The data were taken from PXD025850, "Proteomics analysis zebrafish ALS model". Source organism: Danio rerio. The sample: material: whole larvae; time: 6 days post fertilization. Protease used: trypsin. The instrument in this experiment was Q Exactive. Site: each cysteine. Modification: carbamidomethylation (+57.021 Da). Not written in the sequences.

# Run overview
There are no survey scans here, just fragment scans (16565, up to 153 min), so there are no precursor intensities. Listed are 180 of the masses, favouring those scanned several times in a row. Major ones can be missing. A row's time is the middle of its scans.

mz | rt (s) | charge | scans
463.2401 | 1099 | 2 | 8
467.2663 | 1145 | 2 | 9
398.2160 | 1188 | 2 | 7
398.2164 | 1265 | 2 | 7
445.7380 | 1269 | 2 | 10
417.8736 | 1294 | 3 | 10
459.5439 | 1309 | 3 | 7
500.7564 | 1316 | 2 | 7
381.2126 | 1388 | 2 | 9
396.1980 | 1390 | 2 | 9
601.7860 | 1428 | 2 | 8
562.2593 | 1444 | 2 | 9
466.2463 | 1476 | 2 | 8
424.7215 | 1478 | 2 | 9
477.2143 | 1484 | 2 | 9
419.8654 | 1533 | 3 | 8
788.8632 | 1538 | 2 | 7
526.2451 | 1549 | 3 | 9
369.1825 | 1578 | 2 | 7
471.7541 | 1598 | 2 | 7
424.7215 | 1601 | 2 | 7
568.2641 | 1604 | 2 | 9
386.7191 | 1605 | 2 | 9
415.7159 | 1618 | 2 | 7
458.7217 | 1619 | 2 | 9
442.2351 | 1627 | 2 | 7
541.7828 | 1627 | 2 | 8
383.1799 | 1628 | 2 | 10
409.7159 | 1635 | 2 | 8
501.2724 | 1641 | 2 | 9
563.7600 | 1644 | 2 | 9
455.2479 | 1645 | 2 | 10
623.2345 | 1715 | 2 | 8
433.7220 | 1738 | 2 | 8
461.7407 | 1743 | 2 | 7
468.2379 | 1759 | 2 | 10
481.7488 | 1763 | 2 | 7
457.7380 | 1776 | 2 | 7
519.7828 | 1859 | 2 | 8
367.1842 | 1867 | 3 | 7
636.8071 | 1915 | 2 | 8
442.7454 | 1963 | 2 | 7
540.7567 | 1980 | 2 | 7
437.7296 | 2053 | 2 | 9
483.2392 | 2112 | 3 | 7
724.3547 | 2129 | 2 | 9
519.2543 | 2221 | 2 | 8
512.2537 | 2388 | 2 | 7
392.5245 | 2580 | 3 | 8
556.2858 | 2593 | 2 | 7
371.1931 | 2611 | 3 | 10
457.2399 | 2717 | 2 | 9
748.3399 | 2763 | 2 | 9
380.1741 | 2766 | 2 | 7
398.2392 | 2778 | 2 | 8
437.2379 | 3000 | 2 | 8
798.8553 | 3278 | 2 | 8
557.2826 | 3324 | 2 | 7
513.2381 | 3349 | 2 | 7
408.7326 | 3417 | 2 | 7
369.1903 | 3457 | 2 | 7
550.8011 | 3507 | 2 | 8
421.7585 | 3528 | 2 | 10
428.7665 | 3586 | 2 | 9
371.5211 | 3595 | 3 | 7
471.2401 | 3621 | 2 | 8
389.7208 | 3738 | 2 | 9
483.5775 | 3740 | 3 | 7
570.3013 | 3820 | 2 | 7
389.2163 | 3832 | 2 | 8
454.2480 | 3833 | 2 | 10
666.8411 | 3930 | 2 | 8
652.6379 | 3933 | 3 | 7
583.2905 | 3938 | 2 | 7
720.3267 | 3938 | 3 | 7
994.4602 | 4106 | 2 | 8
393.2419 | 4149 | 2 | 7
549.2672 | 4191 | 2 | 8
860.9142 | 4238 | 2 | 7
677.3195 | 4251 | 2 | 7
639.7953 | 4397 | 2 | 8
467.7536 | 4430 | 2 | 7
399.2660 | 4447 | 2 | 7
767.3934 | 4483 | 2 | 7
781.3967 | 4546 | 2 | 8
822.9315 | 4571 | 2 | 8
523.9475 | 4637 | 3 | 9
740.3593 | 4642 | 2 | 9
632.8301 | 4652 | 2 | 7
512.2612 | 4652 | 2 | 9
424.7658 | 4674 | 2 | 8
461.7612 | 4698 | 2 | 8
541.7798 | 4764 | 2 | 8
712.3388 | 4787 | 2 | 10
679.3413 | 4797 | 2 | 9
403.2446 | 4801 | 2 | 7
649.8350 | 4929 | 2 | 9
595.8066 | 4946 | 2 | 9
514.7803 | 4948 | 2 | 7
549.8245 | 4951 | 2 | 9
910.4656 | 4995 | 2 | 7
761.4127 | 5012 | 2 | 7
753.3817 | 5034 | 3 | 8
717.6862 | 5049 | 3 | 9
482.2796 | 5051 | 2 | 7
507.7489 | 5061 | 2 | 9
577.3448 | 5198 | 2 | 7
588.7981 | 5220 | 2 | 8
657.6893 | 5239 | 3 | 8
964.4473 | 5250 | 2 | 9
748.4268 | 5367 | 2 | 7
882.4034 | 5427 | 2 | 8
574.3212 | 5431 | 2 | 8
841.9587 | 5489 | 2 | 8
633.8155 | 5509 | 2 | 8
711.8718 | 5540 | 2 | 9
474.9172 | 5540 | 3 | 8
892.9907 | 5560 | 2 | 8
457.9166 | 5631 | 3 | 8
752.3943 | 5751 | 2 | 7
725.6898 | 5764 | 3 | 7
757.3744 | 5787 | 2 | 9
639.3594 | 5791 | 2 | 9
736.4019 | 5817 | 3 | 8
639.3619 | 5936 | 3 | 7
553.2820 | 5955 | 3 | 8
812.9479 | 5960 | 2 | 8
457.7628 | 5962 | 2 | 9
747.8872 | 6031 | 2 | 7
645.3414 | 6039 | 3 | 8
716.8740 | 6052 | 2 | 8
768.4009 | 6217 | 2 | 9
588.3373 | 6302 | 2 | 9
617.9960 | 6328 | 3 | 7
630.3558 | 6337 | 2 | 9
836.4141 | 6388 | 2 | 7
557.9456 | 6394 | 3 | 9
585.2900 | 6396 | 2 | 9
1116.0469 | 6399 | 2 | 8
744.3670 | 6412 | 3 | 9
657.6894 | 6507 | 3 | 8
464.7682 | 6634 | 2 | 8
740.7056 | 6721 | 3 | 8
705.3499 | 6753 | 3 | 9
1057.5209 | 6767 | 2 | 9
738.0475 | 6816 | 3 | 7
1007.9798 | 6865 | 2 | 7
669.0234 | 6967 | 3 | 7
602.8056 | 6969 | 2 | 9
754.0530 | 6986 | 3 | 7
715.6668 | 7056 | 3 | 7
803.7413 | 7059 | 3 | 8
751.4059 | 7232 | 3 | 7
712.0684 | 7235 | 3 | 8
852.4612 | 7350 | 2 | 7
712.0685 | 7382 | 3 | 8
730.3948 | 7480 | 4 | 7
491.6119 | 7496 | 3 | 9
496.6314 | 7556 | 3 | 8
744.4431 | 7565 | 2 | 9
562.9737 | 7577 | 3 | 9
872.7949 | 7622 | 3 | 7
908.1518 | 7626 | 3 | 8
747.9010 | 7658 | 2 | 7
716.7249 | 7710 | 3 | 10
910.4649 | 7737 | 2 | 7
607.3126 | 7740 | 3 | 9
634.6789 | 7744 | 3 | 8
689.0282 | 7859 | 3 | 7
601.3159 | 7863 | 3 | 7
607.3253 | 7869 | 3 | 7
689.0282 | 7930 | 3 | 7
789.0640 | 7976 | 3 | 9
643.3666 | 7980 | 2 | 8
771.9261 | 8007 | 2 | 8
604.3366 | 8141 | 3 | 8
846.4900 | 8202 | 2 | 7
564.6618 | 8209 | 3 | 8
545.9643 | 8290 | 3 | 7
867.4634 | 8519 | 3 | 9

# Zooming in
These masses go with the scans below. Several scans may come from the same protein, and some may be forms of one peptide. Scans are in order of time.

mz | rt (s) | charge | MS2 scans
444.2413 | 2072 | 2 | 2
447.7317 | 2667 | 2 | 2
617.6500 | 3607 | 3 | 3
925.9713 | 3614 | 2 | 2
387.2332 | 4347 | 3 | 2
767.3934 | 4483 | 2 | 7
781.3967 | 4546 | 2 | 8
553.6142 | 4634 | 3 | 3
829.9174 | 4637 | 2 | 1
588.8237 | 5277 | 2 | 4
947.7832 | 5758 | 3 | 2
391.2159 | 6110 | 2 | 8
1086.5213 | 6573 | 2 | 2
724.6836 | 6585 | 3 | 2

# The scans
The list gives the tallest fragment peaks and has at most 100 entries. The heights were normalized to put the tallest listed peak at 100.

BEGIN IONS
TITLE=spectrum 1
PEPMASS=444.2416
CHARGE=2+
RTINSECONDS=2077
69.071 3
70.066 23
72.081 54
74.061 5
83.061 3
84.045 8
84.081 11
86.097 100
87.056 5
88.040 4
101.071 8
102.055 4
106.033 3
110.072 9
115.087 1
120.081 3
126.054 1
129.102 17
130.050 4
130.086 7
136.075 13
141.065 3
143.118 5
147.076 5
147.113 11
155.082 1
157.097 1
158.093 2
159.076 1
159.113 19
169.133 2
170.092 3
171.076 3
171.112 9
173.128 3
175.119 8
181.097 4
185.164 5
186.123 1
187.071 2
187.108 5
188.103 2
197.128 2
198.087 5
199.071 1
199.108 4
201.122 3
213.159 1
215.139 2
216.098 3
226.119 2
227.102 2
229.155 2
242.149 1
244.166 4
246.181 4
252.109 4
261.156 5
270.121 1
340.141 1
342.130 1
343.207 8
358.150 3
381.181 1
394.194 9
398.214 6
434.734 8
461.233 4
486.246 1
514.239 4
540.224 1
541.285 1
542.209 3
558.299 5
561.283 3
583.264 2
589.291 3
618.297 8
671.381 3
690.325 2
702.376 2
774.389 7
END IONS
Candidate sequences:
- IGVGYHNK 99%
From: Large ribosomal subunit protein uL3 (rpl3, Q6Q418)
Fragment annotation: imm(L/I) 86.10, imm(V) 72.08, y1-H2O 129.10, imm(Y) 136.08, imm(K-NH3) 84.08, y1 147.11, b2 171.11, imm(H) 110.07, y5 618.30, y1-NH3 130.09, y7 774.39, y3 398.21, a2 143.12, y2 261.16, imm(N) 87.06, int. HN 252.11, int. GYH 358.15, y4 561.28, int. GV 157.10

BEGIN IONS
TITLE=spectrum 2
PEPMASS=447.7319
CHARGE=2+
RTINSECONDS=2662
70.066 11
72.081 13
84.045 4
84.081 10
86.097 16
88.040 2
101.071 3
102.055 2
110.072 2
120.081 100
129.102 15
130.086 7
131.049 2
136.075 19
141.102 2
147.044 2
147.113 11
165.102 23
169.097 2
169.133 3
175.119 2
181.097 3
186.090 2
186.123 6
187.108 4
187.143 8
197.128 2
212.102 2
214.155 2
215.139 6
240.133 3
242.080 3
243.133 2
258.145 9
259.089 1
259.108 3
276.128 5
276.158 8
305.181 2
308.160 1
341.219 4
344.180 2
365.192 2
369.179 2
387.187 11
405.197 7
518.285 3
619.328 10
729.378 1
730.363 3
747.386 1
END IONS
Candidate sequences:
- FQTIEEK 95%
From: Large ribosomal subunit protein uL3 (rpl3, Q6Q418)
Fragment annotation: imm(F) 120.08, imm(L/I) 86.10, y1-H2O 129.10, y1 147.11, y3-H2O 387.19, y5 619.33, imm(K-NH3) 84.08, y2-H2O 258.15, y2 276.16, int. TI-CO 187.14, y1-NH3 130.09, y3 405.20, int. TI 215.14, imm(E-H2O) 84.05, b2-NH3 259.11, y6-NH3 730.36, y4 518.29, imm(Q) 101.07, int. TIE 344.18, int. TI-H2O 197.13, imm(E) 102.06, int. IE 243.13, y6-H2O^2 365.19, y6 747.39, y6-H2O 729.38

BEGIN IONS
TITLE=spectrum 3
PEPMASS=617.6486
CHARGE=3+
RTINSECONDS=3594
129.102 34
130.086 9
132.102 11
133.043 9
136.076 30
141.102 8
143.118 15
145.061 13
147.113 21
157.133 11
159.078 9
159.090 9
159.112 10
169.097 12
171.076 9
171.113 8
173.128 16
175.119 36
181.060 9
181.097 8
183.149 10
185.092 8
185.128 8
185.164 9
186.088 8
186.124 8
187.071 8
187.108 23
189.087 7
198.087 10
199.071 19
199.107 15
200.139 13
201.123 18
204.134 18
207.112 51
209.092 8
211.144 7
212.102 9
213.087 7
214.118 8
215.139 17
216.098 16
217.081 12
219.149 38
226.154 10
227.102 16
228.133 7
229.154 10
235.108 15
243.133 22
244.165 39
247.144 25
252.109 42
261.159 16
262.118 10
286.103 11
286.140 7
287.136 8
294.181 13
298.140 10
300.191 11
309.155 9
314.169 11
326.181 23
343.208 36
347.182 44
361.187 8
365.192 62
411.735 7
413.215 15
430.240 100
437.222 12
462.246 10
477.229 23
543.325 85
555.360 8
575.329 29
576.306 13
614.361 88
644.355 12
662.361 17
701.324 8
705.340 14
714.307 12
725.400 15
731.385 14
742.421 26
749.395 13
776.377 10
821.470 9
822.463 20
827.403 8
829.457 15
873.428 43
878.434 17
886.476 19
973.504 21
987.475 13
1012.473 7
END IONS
Candidate sequences:
- HNLPLSSESGSQAISPAR 99%
From: pancreatic elastase II (ela2, F1Q5I4)
Fragment annotation: y4 430.24, y6 614.36, y5 543.33, b3 365.19, y4-NH3^2 207.11, b3-H2O 347.18, b2 252.11, y1 175.12, y3 343.21, b5 575.33, y7 742.42, y3-NH3 326.18, y10 973.50, int. SE-H2O 199.07, y9 886.48, int. LS 201.12, b6 662.36, b8 878.43, int. LS-CO 173.13, int. SQ 216.10, y4-NH3 413.22, y8 829.46, y7-NH3 725.40, b7-H2O 731.39, b7 749.40, int. SG 145.06, int. NL-CO 200.14, int. SE 217.08, b6-H2O 644.36, int. PA 169.10, int. AI-CO 157.13, b4 462.25, int. SQ-H2O 198.09, int. LP-CO 183.15, int. AI 185.13, int. SP 185.09, int. SQA 287.14, int. PA-CO 141.10, int. SE-CO 189.09, int. LP 211.14, int. NL 228.13

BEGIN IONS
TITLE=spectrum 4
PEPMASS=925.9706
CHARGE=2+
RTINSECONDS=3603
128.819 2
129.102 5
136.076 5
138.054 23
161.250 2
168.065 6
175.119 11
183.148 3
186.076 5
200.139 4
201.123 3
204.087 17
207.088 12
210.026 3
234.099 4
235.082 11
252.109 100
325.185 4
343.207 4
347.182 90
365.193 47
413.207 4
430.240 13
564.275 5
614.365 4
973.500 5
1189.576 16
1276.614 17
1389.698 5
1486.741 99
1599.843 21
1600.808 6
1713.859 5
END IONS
Same neutral mass as scan 3, at another charge and at about the same time. Shared peaks include that scan's b2, b3, y1, y3, y4, y6 and y10.
Candidate sequences:
- HNLPLSSESGSQAISPAR 99%
From: pancreatic elastase II (ela2, F1Q5I4)
Fragment annotation: b2 252.11, y15 1486.74, b3-H2O 347.18, b3 365.19, y16 1599.84, y13 1276.61, y12 1189.58, y4 430.24, y1 175.12, b2-NH3 235.08, y14 1389.70, y17 1713.86, y10 973.50, b2-H2O 234.10, int. NLP 325.19, y6 614.37, y3 343.21, y4-NH3 413.21, int. LS 201.12

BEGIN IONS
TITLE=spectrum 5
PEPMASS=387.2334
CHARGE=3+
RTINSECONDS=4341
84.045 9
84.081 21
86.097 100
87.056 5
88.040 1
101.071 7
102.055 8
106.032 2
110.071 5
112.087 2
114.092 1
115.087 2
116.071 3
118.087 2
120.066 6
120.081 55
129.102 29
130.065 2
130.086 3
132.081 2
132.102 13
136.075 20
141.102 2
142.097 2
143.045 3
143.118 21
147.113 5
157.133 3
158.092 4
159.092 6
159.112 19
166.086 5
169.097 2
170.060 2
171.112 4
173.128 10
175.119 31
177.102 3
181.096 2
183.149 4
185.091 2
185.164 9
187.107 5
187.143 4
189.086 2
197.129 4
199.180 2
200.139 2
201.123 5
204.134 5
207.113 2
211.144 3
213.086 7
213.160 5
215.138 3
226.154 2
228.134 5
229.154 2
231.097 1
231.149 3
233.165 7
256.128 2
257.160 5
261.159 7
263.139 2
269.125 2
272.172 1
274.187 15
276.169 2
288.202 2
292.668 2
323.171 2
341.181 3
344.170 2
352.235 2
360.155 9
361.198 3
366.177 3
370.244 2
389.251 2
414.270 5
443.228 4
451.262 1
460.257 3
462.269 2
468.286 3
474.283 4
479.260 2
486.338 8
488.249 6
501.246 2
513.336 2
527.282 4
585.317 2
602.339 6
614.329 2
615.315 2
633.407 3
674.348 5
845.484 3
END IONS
Candidate sequences:
- SVKPDFVLVR 99%
From: Synapsin-3 (syn3, A0AB13A795)
Fragment annotation: imm(L/I) 86.10, imm(F) 120.08, y1 175.12, imm(K-NH3) 84.08, a2 159.11, y2 274.19, int. VL-CO 185.16, int. PDF 360.16, y4 486.34, int. PD 213.09, int. KPDF 488.25, int. VL 213.16, b6 674.35, y2-NH3 257.16, b2 187.11, y1-NH3 158.09, b5 527.28, y7 845.48, int. KPD 341.18, y5 633.41, int. KP 226.15, int. PD-CO 185.09, y3-NH3 370.24, imm(R-NH3) 112.09, b2-H2O 169.10, imm(D) 88.04

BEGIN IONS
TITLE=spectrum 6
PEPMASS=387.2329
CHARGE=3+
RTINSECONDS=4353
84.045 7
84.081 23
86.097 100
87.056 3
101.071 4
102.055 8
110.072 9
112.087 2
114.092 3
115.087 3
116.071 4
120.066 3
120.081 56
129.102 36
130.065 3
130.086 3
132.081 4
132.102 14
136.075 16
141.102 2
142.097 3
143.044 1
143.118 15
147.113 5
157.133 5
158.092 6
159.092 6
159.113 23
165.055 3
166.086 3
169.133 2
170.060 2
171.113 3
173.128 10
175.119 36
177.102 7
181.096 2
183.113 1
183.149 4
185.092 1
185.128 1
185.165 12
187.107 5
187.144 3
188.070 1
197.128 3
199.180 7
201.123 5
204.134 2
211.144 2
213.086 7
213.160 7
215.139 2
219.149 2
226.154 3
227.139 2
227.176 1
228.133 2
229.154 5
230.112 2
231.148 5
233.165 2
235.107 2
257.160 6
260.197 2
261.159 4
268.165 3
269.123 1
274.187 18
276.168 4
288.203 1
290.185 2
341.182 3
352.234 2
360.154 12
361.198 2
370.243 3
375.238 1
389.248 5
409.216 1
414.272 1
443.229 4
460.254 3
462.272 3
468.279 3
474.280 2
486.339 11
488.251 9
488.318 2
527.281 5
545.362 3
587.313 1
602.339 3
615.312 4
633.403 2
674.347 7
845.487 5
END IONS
Same precursor as scan 5 and at about the same time. The peaks in common include scan 5's b2, b5, b6, y1, y2, y4, y5 and y7.
Candidate sequences:
- SVKPDFVLVR 99%
From: Synapsin-3 (syn3, A0AB13A795)
Fragment annotation: imm(L/I) 86.10, imm(F) 120.08, y1 175.12, imm(K-NH3) 84.08, a2 159.11, y2 274.19, int. VL-CO 185.17, int. PDF 360.15, y4 486.34, int. KPDF 488.25, int. VL 213.16, int. PD 213.09, b6 674.35, y1-NH3 158.09, y2-NH3 257.16, b5 527.28, b2 187.11, y7 845.49, int. KPD 341.18, y3-NH3 370.24, int. KP 226.15, imm(R-NH3) 112.09, y5 633.40, int. PD-CO 185.09

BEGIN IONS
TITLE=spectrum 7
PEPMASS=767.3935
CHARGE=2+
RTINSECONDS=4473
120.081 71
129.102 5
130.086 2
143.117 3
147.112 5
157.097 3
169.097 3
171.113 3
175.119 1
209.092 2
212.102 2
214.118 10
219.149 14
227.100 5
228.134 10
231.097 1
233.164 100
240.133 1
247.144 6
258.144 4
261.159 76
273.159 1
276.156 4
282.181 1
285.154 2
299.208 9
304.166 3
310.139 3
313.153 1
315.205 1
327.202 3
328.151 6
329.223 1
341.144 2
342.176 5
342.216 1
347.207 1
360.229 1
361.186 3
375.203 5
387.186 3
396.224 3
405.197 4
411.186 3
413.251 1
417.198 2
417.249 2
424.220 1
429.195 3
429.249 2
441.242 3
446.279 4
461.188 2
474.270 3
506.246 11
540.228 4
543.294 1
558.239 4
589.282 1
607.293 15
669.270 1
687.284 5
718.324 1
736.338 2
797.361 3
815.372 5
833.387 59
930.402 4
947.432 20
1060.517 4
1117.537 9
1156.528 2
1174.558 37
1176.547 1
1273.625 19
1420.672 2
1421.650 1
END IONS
Candidate sequences:
- IFVGGLNPETTEEK 99%
From: a variant or close relative of Heterogeneous nuclear ribonucleoprotein A/B (hnrnpaba, Q6NYU8)
Fragment annotation: a2 233.16, b2 261.16, imm(F) 120.08, y7 833.39, y11 1174.56, y8 947.43, y12 1273.63, y5 607.29, int. FV-CO 219.15, y4 506.25, int. LN 228.13, int. VGG 214.12, y10 1117.54, int. FV 247.14, int. PET 328.15, int. GGLN 342.18, int. PETTEE 687.28, y7-H2O 815.37, y1 147.11, y1-H2O 129.10, y2-H2O 258.14, a5 446.28, y9 1060.52, y2 276.16, y8-NH3 930.40, int. PETTE 558.24, y3 405.20, y3-H2O 387.19, b5 474.27, int. VGGL 327.20, int. GL-CO 143.12, int. FVGG 361.19, int. FVG 304.17, int. GL 171.11, int. VG 157.10, int. PET-H2O 310.14, int. PETT 429.20, y6 736.34, int. ETTE 461.19, y1-NH3 130.09, int. NPE 341.14, int. GLN 285.15, y7^2 417.20, b4 417.25, int. NP 212.10, b3 360.23, b3-H2O 342.22, y6-H2O 718.32, int. ET 231.10, y5-H2O 589.28

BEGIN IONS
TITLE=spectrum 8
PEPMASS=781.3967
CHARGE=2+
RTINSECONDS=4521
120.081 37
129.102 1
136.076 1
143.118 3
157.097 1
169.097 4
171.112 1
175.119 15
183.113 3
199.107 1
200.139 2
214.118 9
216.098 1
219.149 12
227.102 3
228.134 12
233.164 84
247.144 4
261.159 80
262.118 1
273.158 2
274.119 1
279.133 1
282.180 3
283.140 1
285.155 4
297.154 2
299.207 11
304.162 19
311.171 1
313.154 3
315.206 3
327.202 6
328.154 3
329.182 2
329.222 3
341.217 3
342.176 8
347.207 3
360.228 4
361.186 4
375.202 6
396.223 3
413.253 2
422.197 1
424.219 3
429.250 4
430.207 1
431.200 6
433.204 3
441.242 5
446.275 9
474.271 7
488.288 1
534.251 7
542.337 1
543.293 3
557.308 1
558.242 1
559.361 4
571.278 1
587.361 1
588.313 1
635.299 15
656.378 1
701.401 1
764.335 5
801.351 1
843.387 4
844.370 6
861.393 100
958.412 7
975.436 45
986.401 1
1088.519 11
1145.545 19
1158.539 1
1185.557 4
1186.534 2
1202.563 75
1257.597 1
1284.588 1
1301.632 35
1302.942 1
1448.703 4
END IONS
Candidate sequences:
- IFVGGLNPETTEER 99%
From: Heterogeneous nuclear ribonucleoprotein A/B (hnrnpaba, Q6NYU8)
Fragment annotation: y7 861.39, a2 233.16, b2 261.16, y11 1202.56, y8 975.44, imm(F) 120.08, y12 1301.63, y10 1145.55, y2 304.16, y5 635.30, y1 175.12, int. FV-CO 219.15, int. LN 228.13, y9 1088.52, a5 446.28, int. VGG 214.12, int. GGLN 342.18, b5 474.27, y8-NH3 958.41, y4 534.25, y7^2 431.20, int. VGGL 327.20, y7-NH3 844.37, y6 764.34, int. FV 247.14, int. FVGG 361.19, y13 1448.70, a6 559.36, int. GLN 285.16, y7-H2O 843.39, b3 360.23, y3 433.20, int. GL-CO 143.12, int. PE 227.10, int. LN-CO 200.14, int. VG-CO 129.10, b6 587.36, int. GL 171.11, int. VG 157.10, int. PETTE 558.24, int. PE-CO 199.11, y7-H2O^2 422.20, b7 701.40

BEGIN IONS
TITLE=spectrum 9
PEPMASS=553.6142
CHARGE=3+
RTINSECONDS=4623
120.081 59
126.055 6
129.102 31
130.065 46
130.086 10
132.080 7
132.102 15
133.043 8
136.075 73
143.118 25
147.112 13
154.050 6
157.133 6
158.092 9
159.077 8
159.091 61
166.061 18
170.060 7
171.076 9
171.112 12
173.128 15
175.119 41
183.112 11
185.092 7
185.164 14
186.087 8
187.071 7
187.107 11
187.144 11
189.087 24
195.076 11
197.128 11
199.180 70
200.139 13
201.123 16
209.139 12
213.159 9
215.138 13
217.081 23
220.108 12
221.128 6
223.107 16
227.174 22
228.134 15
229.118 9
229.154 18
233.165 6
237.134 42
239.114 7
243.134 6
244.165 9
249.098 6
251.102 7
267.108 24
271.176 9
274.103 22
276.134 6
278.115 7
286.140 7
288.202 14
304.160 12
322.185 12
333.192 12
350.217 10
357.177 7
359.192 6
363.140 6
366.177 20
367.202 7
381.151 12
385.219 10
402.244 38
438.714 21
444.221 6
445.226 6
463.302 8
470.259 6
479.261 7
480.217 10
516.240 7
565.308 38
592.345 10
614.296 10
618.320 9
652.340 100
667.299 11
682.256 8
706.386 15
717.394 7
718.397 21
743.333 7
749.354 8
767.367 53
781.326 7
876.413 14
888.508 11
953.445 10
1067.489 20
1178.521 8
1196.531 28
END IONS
Candidate sequences:
- IIVHENWDSYNIR 99%
From: pancreatic elastase II (ela2, F1Q5I4)
Fragment annotation: y5 652.34, imm(Y) 136.08, a2 199.18, imm(W) 159.09, y6 767.37, y1 175.12, y3 402.24, y4 565.31, y9 1196.53, b2 227.17, y8 1067.49, int. VHE 366.18, b6 706.39, y2 288.20, int. HEN 381.15, y10^2 667.30, int. IVH 350.22, y3-NH3 385.22, int. VHEN 480.22, y7 953.45, b5 592.35, y1-NH3 158.09, y2-NH3 271.18, y6-H2O 749.35, y9-H2O 1178.52, b4 463.30, int. IVHE 479.26, int. HEN-H2O 363.14

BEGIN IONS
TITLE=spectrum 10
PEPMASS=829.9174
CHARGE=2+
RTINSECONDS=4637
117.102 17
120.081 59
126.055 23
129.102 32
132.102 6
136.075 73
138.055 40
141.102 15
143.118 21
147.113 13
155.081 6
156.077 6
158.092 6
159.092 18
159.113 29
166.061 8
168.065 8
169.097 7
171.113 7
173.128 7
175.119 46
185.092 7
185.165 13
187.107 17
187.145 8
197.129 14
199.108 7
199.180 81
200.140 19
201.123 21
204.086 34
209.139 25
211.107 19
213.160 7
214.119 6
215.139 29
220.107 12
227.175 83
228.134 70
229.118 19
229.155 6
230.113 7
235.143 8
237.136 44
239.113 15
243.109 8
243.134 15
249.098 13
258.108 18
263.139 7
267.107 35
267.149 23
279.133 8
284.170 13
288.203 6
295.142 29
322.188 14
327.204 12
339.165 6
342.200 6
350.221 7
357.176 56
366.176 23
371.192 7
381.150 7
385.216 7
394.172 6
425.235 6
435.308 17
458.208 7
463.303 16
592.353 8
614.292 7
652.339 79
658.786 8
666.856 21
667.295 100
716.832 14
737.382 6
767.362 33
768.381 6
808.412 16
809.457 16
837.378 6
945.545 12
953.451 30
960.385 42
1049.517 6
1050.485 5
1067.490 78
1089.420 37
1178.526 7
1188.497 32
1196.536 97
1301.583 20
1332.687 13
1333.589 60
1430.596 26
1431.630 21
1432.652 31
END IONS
The same neutral mass as scan 9, in a different charge state and at about the same time. The peaks in common include scan 9's y1, y2, y5, y6, y7, y8, y9 and y10^2.
Candidate sequences:
- IIVHENWDSYNIR 99%
From: pancreatic elastase II (ela2, F1Q5I4)
Fragment annotation: y10^2 667.30, y9 1196.54, b2 227.18, a2 199.18, y5 652.34, y8 1067.49, imm(Y) 136.08, y10 1333.59, y1 175.12, y6 767.36, y11 1432.65, y7 953.45, int. VHE 366.18, imm(W) 159.09, a4 435.31, b4 463.30, y11^2 716.83, b5 592.35, y10-NH3^2 658.79, int. HEN 381.15, int. IVH 350.22, y3-NH3 385.22, y9-H2O 1178.53, y2 288.20, y1-NH3 158.09
Probable second peptide in the scan: VQELVEGCEYEFR (2+, m/z 829.38): b2 228.13, y2 322.19, b3 357.18, y4 614.29, y7 960.39, y9 1188.50, y10 1301.58

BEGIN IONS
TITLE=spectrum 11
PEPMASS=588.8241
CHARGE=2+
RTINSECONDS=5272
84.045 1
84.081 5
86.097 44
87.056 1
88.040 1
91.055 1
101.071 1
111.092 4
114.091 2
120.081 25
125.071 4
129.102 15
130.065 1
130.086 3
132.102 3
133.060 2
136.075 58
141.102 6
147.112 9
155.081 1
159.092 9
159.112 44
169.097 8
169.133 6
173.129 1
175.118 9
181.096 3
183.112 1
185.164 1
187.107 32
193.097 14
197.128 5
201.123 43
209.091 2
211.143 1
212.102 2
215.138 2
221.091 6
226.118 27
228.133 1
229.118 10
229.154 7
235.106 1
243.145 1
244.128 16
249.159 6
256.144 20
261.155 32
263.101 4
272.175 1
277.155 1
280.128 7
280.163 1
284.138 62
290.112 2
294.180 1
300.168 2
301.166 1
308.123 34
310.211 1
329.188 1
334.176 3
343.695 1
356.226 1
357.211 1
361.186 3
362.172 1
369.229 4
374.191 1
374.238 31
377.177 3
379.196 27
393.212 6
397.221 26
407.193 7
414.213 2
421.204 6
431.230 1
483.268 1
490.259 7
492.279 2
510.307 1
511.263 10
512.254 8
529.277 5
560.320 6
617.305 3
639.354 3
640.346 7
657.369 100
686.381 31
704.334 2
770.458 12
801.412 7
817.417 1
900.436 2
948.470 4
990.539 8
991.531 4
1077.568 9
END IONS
Candidate sequences:
- VSGYIPWINK 99%
From: pancreatic elastase II (ela2, F1Q5I4)
Fragment annotation: y5 657.37, int. PW 284.14, imm(Y) 136.08, imm(L/I) 86.10, a2 159.11, int. SGY 308.12, b2 187.11, y2 261.16, y3 374.24, a4 379.20, b3-H2O 226.12, int. IPW 397.22, int. PW-CO 256.14, b3 244.13, y1-H2O 129.10, int. GY-CO 193.10, y6 770.46, int. PWIN 511.26, y9 1077.57, imm(W) 159.09, y1 147.11, b2-H2O 169.10, y8 990.54, y5-NH3 640.35, b4 407.19, y4 560.32, int. GY 221.09, int. YI-CO 249.16, int. SGYI 421.20, imm(K-NH3) 84.08, int. GYI 334.18, y1-NH3 130.09, int. WI 300.17, int. SGY-H2O 290.11, int. WIN 414.21, int. IN 228.13, y3-NH3 357.21, y5^2 329.19, int. IPWI 510.31, int. YI 277.16, y2-H2O 243.15, int. WI-CO 272.18, imm(N) 87.06, int. IP 211.14, y3-H2O 356.23, int. GYIP 431.23
Probable second peptide in the scan: DLFDPVISDR (2+, m/z 588.80): y1 175.12, b2 229.12, y3 377.18, y4 490.26, y6 686.38, y7 801.41, y8 948.47

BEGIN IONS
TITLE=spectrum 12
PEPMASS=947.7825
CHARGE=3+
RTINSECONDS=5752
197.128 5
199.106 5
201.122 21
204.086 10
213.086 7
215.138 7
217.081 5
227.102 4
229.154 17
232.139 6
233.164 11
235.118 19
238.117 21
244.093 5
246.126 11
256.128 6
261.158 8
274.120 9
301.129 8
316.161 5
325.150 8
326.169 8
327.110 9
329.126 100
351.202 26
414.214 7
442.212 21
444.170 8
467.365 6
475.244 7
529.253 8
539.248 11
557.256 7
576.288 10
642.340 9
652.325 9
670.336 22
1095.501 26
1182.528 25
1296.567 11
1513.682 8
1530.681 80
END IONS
Candidate sequences:
- ISPACLPDSGSILPHNSPCYVTGWGR 90%
From: pancreatic elastase II (ela2, F1Q5I4)
Fragment annotation: int. PAC 329.13, y13 1530.68, b4-H2O 351.20, y9 1095.50, y10 1182.53, int. SPA-H2O 238.12, int. PACL 442.21, b2 201.12, int. PH 235.12, y9-H2O^2 539.25, int. CL-CO 246.13, y11 1296.57, y5 576.29, int. CL 274.12, b6 642.34, int. GWG 301.13, b5 529.25, int. PDSGS 444.17, int. LPD 326.17, y13-NH3 1513.68, int. PDSGSI 557.26, int. PD 213.09, y4 475.24, int. SPA 256.13, y2 232.14

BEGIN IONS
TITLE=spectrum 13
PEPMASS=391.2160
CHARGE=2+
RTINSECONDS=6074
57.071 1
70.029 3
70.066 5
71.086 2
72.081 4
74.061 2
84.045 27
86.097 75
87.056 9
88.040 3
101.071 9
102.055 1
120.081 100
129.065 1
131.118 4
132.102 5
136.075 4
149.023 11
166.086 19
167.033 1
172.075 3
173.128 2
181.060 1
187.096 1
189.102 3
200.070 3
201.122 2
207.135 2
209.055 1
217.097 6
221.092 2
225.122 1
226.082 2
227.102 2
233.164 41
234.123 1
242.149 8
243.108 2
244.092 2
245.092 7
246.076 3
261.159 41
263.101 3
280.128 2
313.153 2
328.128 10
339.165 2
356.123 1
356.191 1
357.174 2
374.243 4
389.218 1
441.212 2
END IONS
Candidate sequences: unknown

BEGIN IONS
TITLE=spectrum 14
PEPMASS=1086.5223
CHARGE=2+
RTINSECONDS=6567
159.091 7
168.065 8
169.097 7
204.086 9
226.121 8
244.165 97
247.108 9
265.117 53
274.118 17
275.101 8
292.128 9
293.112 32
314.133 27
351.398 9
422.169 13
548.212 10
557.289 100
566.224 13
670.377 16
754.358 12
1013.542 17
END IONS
Candidate sequences:
- EYFGSFGEIETIELPTDPK 90%
From: a variant or close relative of Heterogeneous nuclear ribonucleoprotein A/B (hnrnpaba, Q6NYU8)
Fragment annotation: y5 557.29, y2 244.17, a2 265.12, b2 293.11, int. PTD 314.13, y9 1013.54, int. FGS-H2O 274.12, y6 670.38, b5-H2O 566.22, b3-H2O 422.17, int. FGS 292.13, b2-H2O 275.10

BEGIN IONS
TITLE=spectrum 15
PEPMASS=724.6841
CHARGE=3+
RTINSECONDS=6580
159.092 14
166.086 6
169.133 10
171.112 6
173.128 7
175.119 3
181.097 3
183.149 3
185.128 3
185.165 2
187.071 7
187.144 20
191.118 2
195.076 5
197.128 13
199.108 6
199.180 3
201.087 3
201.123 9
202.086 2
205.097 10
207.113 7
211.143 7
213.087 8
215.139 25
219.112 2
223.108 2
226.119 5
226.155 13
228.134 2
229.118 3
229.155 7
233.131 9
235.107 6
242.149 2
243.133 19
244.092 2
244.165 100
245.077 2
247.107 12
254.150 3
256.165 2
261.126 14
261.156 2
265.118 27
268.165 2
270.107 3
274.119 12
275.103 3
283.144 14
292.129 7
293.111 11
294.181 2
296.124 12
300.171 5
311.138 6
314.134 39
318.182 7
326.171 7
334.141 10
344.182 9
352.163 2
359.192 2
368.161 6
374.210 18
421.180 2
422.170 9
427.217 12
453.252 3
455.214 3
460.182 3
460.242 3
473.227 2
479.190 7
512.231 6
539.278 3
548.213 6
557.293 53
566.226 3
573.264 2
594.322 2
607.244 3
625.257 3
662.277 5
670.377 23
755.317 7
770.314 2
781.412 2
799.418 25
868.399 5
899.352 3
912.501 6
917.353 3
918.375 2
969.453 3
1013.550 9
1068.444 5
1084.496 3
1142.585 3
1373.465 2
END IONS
Same neutral mass as scan 14, at another charge and at about the same time. The peaks in common include scan 14's b2, y2, y5, y6 and y9.
Candidate sequences:
- EYFGSFGEIETIELPTDPK 99%
From: a variant or close relative of Heterogeneous nuclear ribonucleoprotein A/B (hnrnpaba, Q6NYU8)
Fragment annotation: y2 244.17, y5 557.29, int. PTD 314.13, a2 265.12, y7 799.42, y6 670.38, y2-H2O 226.16, int. PTD-H2O 296.12, int. FGS-H2O 274.12, int. LPTD 427.22, b2 293.11, int. FGE 334.14, int. IET 344.18, b3-H2O 422.17, y9 1013.55, int. FGS 292.13, b4-H2O 479.19, int. IET-H2O 326.17, y8 912.50, int. YFG 368.16, b2-H2O 275.10, y4 460.24, b8-H2O 899.35, y5-H2O 539.28, b5-H2O 566.23, y10 1142.59, int. EIET 473.23, y3 359.19, b7-H2O 770.31, y7-H2O 781.41

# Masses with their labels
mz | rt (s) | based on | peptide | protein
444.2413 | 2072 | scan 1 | IGVGYHNK | rpl3
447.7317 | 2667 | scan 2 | FQTIEEK | rpl3
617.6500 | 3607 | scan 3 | HNLPLSSESGSQAISPAR | ela2
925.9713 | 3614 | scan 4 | HNLPLSSESGSQAISPAR | ela2
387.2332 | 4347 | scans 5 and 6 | SVKPDFVLVR | syn3
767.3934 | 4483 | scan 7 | IFVGGLNPETTEEK | a variant or close relative of hnrnpaba
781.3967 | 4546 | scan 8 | IFVGGLNPETTEER | hnrnpaba
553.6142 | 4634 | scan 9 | IIVHENWDSYNIR | ela2
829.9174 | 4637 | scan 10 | IIVHENWDSYNIR | ela2
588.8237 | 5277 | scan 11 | VSGYIPWINK | ela2
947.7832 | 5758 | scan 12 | ISPACLPDSGSILPHNSPCYVTGWGR | ela2
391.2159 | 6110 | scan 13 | unlabelled | -
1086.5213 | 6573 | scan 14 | EYFGSFGEIETIELPTDPK | a variant or close relative of hnrnpaba
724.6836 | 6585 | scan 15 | EYFGSFGEIETIELPTDPK | a variant or close relative of hnrnpaba

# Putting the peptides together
- Scans 1 and 2: 2 peptides of Large ribosomal subunit protein uL3 (rpl3, Q6Q418). These scans cover residues 287-294 and 379-385 of its 403 residues.
- Scans 3, 4, 9, 10, 11 and 12: 4 peptides of pancreatic elastase II (ela2, F1Q5I4). These scans cover residues 86-116, 134-159 and 252-261 of its 266 residues.
- Scans 7, 8, 14 and 15: 3 peptides of Heterogeneous nuclear ribonucleoprotein A/B (hnrnpaba, Q6NYU8) or of its close relatives.